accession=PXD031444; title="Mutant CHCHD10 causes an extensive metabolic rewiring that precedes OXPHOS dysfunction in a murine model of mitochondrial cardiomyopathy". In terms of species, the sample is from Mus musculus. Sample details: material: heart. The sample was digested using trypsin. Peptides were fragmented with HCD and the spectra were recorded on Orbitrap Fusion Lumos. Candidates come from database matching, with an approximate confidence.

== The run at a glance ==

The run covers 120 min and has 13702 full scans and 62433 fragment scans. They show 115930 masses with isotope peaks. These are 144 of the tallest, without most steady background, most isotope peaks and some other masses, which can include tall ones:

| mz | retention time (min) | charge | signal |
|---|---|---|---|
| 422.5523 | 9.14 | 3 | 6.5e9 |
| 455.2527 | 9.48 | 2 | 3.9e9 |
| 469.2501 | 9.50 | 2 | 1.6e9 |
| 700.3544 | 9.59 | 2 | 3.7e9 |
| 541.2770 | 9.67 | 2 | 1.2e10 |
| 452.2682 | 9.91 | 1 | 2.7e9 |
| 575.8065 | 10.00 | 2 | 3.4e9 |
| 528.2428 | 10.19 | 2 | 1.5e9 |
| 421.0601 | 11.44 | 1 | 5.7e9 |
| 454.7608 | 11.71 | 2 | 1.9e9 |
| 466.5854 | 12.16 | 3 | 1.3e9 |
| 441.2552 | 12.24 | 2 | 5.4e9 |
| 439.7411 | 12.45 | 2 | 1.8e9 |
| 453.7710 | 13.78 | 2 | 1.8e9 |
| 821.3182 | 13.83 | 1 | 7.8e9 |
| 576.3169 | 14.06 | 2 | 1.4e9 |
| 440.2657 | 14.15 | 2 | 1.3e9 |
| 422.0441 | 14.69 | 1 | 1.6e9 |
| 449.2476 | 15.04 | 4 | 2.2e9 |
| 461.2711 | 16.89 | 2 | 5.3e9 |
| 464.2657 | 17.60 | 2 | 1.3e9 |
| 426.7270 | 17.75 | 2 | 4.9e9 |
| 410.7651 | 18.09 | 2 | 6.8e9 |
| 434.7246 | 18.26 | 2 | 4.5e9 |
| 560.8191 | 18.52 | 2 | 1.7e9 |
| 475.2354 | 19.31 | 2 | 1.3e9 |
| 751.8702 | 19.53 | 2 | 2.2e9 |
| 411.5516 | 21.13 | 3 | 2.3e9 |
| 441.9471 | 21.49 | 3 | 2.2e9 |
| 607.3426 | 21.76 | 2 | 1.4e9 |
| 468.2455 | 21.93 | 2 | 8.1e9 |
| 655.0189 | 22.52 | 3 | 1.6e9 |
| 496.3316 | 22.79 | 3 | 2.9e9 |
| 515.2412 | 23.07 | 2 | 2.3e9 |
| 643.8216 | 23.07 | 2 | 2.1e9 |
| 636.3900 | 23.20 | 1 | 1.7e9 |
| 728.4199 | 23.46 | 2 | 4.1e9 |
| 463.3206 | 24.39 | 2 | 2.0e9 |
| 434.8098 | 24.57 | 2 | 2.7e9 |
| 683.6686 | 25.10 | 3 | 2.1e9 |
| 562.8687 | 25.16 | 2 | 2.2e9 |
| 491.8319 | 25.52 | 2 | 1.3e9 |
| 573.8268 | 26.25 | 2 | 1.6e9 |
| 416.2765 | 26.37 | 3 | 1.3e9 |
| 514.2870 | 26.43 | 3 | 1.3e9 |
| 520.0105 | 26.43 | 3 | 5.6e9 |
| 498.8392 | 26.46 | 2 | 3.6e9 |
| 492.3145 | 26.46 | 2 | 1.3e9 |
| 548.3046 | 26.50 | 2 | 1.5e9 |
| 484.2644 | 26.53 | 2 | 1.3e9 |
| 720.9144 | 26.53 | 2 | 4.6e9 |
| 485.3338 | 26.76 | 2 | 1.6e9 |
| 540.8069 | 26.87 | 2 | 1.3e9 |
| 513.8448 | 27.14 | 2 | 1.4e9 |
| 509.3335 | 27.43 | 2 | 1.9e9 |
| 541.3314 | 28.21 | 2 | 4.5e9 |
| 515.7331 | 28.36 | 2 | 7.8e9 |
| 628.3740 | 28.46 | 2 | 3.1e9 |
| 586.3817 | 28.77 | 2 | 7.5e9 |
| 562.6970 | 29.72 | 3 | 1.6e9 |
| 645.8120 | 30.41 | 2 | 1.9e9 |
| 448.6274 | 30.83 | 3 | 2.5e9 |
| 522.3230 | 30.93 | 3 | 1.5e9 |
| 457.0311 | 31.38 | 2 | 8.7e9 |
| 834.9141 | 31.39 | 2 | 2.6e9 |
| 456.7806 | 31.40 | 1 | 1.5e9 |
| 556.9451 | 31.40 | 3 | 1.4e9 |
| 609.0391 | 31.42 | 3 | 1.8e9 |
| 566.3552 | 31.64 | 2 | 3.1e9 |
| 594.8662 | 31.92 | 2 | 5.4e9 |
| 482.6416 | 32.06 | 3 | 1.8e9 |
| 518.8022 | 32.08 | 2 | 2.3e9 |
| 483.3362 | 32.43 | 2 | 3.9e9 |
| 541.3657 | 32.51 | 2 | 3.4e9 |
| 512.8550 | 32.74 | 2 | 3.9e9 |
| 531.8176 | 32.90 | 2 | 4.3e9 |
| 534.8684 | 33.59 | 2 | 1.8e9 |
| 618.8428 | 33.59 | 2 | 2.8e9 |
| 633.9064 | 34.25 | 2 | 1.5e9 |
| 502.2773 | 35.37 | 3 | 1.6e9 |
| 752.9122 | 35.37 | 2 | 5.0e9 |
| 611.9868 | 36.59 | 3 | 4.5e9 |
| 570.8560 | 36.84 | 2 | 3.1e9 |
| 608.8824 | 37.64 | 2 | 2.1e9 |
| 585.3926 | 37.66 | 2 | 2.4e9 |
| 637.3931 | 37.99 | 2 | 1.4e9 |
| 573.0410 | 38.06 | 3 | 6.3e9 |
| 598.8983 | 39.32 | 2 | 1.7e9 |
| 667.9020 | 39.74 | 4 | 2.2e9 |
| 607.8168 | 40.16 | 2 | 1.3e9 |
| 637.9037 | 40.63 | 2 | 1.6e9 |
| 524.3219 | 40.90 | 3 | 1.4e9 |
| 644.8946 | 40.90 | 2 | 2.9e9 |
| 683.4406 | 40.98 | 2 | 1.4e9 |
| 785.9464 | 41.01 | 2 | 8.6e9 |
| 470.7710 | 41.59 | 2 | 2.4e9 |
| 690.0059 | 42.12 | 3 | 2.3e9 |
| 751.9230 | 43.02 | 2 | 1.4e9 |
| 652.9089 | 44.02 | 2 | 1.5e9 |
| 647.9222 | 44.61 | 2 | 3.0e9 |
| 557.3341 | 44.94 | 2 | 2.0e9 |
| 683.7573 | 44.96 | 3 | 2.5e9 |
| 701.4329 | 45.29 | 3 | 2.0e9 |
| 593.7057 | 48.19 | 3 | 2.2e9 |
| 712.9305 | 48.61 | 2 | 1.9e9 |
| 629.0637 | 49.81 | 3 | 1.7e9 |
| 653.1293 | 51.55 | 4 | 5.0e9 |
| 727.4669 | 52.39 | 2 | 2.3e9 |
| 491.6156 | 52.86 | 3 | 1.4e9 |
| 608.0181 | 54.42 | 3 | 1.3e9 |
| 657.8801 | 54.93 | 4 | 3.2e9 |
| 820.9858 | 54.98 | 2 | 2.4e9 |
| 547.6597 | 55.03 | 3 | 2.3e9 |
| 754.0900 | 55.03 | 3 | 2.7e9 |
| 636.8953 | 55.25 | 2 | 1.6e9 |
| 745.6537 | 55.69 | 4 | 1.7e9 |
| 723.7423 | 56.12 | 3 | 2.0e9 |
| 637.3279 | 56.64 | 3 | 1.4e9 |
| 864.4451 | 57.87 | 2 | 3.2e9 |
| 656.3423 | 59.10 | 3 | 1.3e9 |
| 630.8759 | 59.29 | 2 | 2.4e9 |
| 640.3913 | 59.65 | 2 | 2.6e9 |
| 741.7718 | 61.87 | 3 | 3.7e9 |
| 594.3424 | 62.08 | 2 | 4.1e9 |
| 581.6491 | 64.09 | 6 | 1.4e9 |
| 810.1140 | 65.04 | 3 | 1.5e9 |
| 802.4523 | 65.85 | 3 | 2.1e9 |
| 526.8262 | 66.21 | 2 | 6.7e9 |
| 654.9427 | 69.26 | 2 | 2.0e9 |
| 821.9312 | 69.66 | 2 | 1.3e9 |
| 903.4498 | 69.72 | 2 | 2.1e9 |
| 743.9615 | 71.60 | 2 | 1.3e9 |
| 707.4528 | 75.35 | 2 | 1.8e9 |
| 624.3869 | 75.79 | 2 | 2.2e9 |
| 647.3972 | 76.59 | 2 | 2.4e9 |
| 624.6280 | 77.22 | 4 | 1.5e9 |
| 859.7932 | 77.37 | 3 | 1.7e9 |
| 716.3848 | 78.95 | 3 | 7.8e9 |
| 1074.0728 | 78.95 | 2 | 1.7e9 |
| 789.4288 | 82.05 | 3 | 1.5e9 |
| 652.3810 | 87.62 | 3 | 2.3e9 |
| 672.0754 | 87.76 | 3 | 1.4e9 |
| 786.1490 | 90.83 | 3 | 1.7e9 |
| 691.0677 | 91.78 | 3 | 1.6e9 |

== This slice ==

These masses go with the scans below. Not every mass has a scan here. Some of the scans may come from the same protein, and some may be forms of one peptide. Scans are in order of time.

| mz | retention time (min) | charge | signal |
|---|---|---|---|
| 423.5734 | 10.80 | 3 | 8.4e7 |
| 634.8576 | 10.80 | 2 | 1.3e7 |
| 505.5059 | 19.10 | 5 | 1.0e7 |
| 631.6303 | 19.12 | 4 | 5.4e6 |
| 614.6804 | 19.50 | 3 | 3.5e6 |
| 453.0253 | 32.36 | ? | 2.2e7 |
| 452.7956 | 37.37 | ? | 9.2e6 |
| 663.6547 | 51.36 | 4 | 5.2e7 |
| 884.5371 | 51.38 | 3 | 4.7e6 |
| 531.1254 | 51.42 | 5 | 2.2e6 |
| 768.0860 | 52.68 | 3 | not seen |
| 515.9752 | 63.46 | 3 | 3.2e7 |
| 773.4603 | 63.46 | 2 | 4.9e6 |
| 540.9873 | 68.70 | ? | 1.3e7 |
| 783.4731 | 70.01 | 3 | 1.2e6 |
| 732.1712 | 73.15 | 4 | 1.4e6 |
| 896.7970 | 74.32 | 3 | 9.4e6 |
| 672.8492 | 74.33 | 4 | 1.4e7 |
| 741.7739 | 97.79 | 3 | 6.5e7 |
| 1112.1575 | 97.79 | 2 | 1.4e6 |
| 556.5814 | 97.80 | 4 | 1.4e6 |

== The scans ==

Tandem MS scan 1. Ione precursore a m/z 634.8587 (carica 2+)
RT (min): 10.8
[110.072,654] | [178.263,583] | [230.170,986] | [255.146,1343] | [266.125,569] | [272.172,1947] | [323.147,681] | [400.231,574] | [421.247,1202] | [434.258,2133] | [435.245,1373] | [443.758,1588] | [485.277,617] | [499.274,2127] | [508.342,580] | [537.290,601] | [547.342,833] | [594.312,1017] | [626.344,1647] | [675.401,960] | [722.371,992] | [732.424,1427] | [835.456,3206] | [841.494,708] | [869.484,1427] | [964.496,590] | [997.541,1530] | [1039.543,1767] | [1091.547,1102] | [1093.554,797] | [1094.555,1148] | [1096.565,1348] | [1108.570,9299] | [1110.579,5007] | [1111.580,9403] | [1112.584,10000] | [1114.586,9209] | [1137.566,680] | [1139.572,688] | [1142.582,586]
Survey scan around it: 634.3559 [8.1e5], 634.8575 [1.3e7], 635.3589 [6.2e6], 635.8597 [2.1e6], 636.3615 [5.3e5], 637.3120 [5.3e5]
What each peak is: 110.072 immonium H | 255.146 y2-NH3 | 272.172 y2 | 323.147 QGH internal | 400.231 y3 | 434.258 b1 | 435.245 b5++ | 499.274 b6++ | 537.290 y4 | 547.342 b2 | 594.312 y5 | 626.344 precursor-NH3++ | 675.401 b3 | 722.371 y6 | 732.424 b4 | 835.456 y7 | 869.484 b5 | 997.541 b6
Best match: [TMTpro]-EIQGHQPR
Confidence: high
Close rivals: none

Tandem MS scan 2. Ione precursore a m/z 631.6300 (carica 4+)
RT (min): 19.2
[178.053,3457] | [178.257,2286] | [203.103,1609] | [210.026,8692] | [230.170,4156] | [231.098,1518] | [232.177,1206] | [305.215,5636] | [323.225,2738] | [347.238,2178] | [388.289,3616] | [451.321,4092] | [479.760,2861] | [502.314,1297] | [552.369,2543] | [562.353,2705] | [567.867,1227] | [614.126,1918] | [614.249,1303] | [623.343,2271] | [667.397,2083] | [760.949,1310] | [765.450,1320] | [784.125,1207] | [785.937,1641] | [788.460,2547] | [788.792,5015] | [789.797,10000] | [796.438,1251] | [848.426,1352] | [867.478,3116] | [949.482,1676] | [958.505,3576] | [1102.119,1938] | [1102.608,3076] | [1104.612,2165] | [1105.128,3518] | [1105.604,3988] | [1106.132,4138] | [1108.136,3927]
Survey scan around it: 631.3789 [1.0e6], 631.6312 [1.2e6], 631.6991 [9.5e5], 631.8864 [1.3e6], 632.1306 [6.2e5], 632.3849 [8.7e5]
What each peak is: 305.215 whole tag | 451.321 y1 | 502.314 b3++ | 567.867 y4++ | 760.949 y7++
Best match: [TMTpro]-K[TMTpro]HEWEAHNK[TMTpro]K[TMTpro]
Confidence: fairly high
Close rivals: none

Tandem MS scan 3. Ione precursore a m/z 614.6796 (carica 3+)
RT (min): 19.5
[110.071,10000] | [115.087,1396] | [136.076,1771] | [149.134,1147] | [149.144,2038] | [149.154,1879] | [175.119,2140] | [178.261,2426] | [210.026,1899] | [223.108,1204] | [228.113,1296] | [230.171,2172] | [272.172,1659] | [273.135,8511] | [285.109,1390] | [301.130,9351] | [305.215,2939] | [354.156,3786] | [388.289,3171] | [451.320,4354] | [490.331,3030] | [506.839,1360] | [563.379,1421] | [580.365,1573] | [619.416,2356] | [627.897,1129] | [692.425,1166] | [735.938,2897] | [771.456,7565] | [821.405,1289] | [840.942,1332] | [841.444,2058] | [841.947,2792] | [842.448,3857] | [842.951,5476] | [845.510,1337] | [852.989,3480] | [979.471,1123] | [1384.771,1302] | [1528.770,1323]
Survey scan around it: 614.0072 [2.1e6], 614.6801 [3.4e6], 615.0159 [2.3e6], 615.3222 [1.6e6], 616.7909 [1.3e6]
What each peak is: 110.071 immonium H | 136.076 immonium Y | 273.135 a2 | 301.130 b2 | 305.215 whole tag | 354.156 b3-H2O | 451.320 y1 | 506.839 y3++ | 563.379 y4++ | 580.365 y2 | 627.897 y5++ | 692.425 y6++ | 735.938 y7++ | 771.456 y8++ | 852.989 y9++
Best match: HYASEEIK[TMTpro]EK[TMTpro]
Confidence: high
Close rivals: none

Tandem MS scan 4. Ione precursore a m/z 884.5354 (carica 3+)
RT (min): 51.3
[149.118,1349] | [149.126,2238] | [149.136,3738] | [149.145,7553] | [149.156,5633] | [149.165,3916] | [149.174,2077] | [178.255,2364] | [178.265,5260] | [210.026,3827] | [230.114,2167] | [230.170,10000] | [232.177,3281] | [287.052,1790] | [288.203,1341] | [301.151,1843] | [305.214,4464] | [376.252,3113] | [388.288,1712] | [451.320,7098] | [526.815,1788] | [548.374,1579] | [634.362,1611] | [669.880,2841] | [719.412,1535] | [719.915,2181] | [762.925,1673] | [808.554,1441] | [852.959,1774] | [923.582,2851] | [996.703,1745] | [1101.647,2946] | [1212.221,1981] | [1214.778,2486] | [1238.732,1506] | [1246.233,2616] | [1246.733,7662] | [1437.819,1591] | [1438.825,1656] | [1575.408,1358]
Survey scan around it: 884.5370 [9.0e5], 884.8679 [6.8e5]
What each peak is: 305.214 whole tag | 376.252 b1 | 451.320 y1 | 526.815 b4++ | 634.362 b6++ | 669.880 b7++ | 719.412 b8++ | 719.915 b8++ iso1 | 762.925 b9++ | 808.554 b2 | 923.582 b3 | 996.703 y3 | 1214.778 y5 | 1437.819 b8 | 1438.825 b8 iso1
Best match: [TMTpro]-AK[TMTpro]DEQSAVSMLK[TMTpro]K[TMTpro]
Confidence: high
Close rivals: none

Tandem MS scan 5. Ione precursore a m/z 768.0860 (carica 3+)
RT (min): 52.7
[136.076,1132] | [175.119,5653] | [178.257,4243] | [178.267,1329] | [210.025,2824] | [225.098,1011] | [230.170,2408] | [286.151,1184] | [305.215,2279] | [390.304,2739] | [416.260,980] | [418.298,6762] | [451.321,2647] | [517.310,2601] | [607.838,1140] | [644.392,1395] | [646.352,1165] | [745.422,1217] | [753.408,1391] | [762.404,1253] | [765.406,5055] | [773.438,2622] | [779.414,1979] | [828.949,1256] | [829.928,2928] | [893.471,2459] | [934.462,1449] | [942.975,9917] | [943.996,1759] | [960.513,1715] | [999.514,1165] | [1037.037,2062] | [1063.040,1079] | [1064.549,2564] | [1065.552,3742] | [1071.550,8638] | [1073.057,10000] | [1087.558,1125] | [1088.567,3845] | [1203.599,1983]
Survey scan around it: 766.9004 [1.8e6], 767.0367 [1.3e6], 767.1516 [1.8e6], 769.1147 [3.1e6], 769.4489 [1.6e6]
What each peak is: 175.119 y1 | 286.151 y2-NH3 | 305.215 whole tag | 390.304 a1 | 416.260 y3 | 418.298 b1 | 517.310 y4 | 607.838 b8++ | 644.392 b3 | 646.352 y5 | 745.422 y6 | 762.404 precursor-NH3+++ | 765.406 y13++ | 773.438 b4 | 779.414 b11++ | 828.949 b12++ | 829.928 y14++ | 893.471 b13++ | 934.462 y16-NH3++ | 942.975 y16++ | 943.996 b14++ | 960.513 y8 | 1071.550 y9-NH3 | 1088.567 y9 | 1203.599 y10
Best match: [TMTpro]-LPEELGRDQNTVETLQR
Confidence: high
Close rivals: none

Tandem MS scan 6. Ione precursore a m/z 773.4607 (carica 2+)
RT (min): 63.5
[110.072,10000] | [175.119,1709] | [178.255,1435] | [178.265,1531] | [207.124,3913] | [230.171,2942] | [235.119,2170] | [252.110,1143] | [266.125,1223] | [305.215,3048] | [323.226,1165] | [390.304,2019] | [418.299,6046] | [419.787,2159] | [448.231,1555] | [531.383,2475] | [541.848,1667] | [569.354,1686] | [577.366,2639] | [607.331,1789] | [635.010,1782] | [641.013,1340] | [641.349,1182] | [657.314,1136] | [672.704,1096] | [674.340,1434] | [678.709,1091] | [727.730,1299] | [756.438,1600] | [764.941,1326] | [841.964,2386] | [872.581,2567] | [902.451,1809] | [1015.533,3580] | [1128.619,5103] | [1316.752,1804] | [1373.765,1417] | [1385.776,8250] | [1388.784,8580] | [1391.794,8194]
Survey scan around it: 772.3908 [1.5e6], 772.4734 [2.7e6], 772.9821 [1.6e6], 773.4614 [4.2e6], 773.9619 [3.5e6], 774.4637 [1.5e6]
What each peak is: 110.072 immonium H | 175.119 y1 | 305.215 whole tag | 390.304 a1 | 418.299 b1 | 531.383 b2 | 569.354 b7++ | 657.314 y5-NH3 | 674.340 y5 | 764.941 precursor-NH3++ | 872.581 b5 | 902.451 y7 | 1015.533 y8 | 1128.619 y9
Best match: [TMTpro]-LILEVHQFSR
Confidence: high
Close rivals: none

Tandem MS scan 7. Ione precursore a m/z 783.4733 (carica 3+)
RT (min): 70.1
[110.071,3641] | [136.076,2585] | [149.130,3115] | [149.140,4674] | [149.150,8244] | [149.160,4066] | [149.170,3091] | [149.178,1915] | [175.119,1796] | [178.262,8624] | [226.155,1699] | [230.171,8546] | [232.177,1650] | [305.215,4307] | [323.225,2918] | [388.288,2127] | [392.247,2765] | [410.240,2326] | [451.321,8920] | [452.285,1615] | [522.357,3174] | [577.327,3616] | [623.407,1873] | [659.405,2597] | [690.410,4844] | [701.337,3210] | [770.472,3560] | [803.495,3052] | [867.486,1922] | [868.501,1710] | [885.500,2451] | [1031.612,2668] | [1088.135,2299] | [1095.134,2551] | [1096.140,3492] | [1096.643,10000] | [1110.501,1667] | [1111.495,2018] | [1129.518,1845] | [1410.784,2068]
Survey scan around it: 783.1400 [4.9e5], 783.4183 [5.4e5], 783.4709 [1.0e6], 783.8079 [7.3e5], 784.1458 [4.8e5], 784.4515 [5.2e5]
What each peak is: 305.215 whole tag | 392.247 b1 | 451.321 y1 | 522.357 y2 | 577.327 b3 | 623.407 y3 | 659.405 y6++ | 690.410 b4 | 770.472 y4 | 803.495 b5 | 867.486 y5-H2O | 885.500 y5 | 1031.612 b7
Best match: [TMTpro]-SANILLDK[TMTpro]DFTAK[TMTpro]
Confidence: high
Close rivals: none

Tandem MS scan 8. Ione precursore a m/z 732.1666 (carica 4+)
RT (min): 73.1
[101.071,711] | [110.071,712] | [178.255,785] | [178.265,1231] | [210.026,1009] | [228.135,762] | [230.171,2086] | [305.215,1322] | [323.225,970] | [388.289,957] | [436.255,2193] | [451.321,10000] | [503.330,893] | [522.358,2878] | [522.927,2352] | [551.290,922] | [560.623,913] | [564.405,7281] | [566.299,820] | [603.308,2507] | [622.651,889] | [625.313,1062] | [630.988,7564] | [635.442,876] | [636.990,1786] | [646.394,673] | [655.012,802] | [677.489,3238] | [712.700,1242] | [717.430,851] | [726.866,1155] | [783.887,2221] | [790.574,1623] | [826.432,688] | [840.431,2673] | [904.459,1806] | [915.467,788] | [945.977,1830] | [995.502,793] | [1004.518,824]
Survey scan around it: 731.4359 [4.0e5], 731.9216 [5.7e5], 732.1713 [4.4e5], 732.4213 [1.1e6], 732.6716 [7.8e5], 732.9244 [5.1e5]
What each peak is: 101.071 immonium Q | 110.071 immonium H | 228.135 NL internal | 305.215 whole tag | 436.255 b1 | 451.321 y1 | 522.927 b12+++ | 560.623 b13+++ | 564.405 y2 | 603.308 b14+++ | 636.990 b15+++ | 646.394 b3 | 677.489 y3 | 712.700 b17+++ | 717.430 b4 | 726.866 b11++ | 783.887 b12++ | 790.574 y4 | 840.431 b13++ | 904.459 b14++ | 945.977 b15-H2O++ | 1004.518 b16++
Best match: [TMTpro]-MPLATSTDHGHNLQTVQLLIK[TMTpro]
Confidence: high
Close rivals: none

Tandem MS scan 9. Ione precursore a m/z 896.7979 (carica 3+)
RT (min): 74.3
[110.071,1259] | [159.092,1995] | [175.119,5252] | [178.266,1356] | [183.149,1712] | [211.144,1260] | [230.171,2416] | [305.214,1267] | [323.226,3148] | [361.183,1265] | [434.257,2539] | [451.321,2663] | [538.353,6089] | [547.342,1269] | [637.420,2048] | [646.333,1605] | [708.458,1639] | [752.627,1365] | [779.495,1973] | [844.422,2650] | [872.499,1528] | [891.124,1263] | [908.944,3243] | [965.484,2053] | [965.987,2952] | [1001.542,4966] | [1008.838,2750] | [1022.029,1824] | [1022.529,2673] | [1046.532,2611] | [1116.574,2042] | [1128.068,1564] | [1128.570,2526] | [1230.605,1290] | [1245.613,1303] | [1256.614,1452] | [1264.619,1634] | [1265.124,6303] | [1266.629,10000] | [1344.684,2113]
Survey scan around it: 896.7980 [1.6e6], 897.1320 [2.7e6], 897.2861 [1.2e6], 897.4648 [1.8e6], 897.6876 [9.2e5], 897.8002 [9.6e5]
What each peak is: 110.071 immonium H | 159.092 immonium W | 175.119 y1 | 305.214 whole tag | 361.183 y3 | 434.257 b1 | 547.342 b2 | 646.333 y5 | 844.422 b11++ | 872.499 y7 | 891.124 precursor-NH3+++ | 908.944 b12++ | 965.484 b13++ | 965.987 b13++ iso1 | 1001.542 y8 | 1022.029 b14++ | 1022.529 b14++ iso1 | 1116.574 y9 | 1128.068 y18++ | 1128.570 y18++ iso1 | 1245.613 y10 | 1344.684 precursor++
Best match: [TMTpro]-EIHQFNRDVEDEILWVGER
Confidence: high
Close rivals: none

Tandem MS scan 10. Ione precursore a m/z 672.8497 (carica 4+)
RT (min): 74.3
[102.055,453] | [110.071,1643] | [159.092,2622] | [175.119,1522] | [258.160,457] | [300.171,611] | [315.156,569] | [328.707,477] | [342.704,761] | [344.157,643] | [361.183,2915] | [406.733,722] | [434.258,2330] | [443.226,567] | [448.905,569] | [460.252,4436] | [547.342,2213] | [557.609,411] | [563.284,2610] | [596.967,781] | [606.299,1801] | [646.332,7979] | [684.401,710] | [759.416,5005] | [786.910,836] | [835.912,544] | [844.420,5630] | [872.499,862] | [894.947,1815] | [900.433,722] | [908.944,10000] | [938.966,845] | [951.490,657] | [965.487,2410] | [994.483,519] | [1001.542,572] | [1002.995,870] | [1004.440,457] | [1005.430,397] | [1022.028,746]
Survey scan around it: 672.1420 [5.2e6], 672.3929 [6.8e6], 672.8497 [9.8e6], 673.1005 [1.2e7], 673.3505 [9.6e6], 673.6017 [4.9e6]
Same neutral mass as scan 9, in a different charge state and at about the same time. Recurring here: that scan's b12++, b13++, b14++, y1, y3, y5, y7 and y8.
What each peak is: 102.055 immonium E | 110.071 immonium H | 159.092 immonium W | 175.119 y1 | 300.171 LW internal | 315.156 y5-NH3++ | 342.704 b3++ | 344.157 y3-NH3 | 361.183 y3 | 406.733 b4++ | 434.258 b1 | 443.226 y4-NH3 | 448.905 b8+++ | 460.252 y4 | 547.342 b2 | 563.284 b11+++ | 606.299 b12+++ | 646.332 y5 | 684.401 b3 | 759.416 y6 | 786.910 b10++ | 835.912 b11-NH3++ | 844.420 b11++ | 872.499 y7 | 900.433 b12-NH3++ | 908.944 b12++ | 938.966 y15++ | 965.487 b13++ | 994.483 y16-NH3++ | 1001.542 y8 | 1002.995 y16++ | 1022.028 b14++
Best match: [TMTpro]-EIHQFNRDVEDEILWVGER
Confidence: high
Close rivals: none

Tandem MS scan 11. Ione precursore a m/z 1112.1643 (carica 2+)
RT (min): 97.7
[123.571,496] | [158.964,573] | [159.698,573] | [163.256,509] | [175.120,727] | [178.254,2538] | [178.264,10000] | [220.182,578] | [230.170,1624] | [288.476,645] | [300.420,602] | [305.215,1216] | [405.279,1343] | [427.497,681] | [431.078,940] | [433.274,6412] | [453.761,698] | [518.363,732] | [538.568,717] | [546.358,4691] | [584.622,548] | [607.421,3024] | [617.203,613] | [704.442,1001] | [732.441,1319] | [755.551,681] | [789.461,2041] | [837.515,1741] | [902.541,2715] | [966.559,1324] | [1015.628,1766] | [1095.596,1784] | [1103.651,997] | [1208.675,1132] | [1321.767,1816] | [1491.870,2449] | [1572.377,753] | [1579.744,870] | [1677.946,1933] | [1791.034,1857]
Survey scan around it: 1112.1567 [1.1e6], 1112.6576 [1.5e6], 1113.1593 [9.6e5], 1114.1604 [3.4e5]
What each peak is: 175.120 y1 | 305.215 whole tag | 405.279 a1 | 433.274 b1 | 518.363 a2 | 546.358 b2 | 607.421 y2 | 704.442 a3 | 732.441 b3 | 789.461 b4 | 837.515 y4 | 902.541 b5 | 966.559 y5 | 1015.628 b6 | 1095.596 y6 | 1103.651 precursor-NH3++ | 1208.675 y7 | 1321.767 y8 | 1491.870 y10 | 1677.946 y11 | 1791.034 y12
Best match: [TMTpro]-QLWGLLIEETEK[TMTpro]R
Confidence: fairly high
Close rivals: none

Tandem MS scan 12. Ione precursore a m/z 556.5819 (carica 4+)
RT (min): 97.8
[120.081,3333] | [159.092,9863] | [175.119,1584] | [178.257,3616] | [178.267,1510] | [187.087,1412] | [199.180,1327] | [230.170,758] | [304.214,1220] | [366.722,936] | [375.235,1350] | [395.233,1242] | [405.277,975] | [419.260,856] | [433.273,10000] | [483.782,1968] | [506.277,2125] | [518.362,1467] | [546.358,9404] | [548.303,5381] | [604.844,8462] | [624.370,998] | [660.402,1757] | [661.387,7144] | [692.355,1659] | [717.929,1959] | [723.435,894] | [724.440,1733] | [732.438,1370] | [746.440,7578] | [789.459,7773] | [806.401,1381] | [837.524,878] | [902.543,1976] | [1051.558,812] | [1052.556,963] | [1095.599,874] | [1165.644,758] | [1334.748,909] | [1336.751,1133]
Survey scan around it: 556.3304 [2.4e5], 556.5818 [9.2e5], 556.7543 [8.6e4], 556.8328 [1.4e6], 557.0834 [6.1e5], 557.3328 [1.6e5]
Same neutral mass as scan 11, in a different charge state and at about the same time. The peaks in common include scan 11's b1, b2, b3, b4, b5, y1 and y6.
What each peak is: 159.092 immonium W | 175.119 y1 | 304.214 y2++ | 405.277 a1 | 419.260 y4++ | 433.273 b1 | 483.782 y5++ | 518.362 a2 | 546.358 b2 | 548.303 y6++ | 604.844 y7++ | 661.387 y8++ | 717.929 y9++ | 732.438 b3 | 746.440 y10++ | 789.459 b4 | 902.543 b5 | 1095.599 y6
Best match: [TMTpro]-QLWGLLIEETEK[TMTpro]R
Confidence: high
Close rivals: none

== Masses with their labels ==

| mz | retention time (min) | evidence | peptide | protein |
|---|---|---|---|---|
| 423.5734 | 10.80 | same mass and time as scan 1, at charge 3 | [TMTpro]-EIQGHQPR | Sptbn1 |
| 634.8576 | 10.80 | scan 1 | [TMTpro]-EIQGHQPR | Sptbn1 |
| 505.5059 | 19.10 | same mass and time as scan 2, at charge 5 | [TMTpro]-K[TMTpro]HEWEAHNK[TMTpro]K[TMTpro] | Sptbn1 |
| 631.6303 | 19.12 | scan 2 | [TMTpro]-K[TMTpro]HEWEAHNK[TMTpro]K[TMTpro] | Sptbn1 |
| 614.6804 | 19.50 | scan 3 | HYASEEIK[TMTpro]EK[TMTpro] | Sptbn1 |
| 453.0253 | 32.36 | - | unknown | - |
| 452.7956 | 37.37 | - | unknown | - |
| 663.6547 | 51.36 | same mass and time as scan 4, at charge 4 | [TMTpro]-AK[TMTpro]DEQSAVSMLK[TMTpro]K[TMTpro] | Sptbn1 |
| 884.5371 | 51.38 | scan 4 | [TMTpro]-AK[TMTpro]DEQSAVSMLK[TMTpro]K[TMTpro] | Sptbn1 |
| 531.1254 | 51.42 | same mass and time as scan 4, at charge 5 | [TMTpro]-AK[TMTpro]DEQSAVSMLK[TMTpro]K[TMTpro] | Sptbn1 |
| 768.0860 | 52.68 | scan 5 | [TMTpro]-LPEELGRDQNTVETLQR | Sptbn1 |
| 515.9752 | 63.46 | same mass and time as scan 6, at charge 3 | [TMTpro]-LILEVHQFSR | Sptbn1 |
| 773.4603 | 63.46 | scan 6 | [TMTpro]-LILEVHQFSR | Sptbn1 |
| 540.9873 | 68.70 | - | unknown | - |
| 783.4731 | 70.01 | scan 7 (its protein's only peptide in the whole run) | [TMTpro]-SANILLDK[TMTpro]DFTAK[TMTpro] | Irak4 (rests on one peptide) |
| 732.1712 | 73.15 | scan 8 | [TMTpro]-MPLATSTDHGHNLQTVQLLIK[TMTpro] | Sptbn1 |
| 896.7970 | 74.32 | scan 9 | [TMTpro]-EIHQFNRDVEDEILWVGER | Sptbn1 |
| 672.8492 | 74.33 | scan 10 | [TMTpro]-EIHQFNRDVEDEILWVGER | Sptbn1 |
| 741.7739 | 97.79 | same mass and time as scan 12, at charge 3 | [TMTpro]-QLWGLLIEETEK[TMTpro]R | Sptbn1 |
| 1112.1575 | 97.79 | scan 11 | [TMTpro]-QLWGLLIEETEK[TMTpro]R | Sptbn1 |
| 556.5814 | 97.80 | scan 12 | [TMTpro]-QLWGLLIEETEK[TMTpro]R | Sptbn1 |

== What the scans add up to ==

- Scans 1, 2, 3, 4, 5, 6, 8, 9, 10, 11 and 12: 9 peptides of Spectrin beta chain, non-erythrocytic 1 (Sptbn1, Q62261). These scans cover residues 1486-1525, 1533-1540, 1572-1584, 1621-1633, 1828-1844, 1982-1991, 2015-2024 and 2206-2215 of its 2363 residues.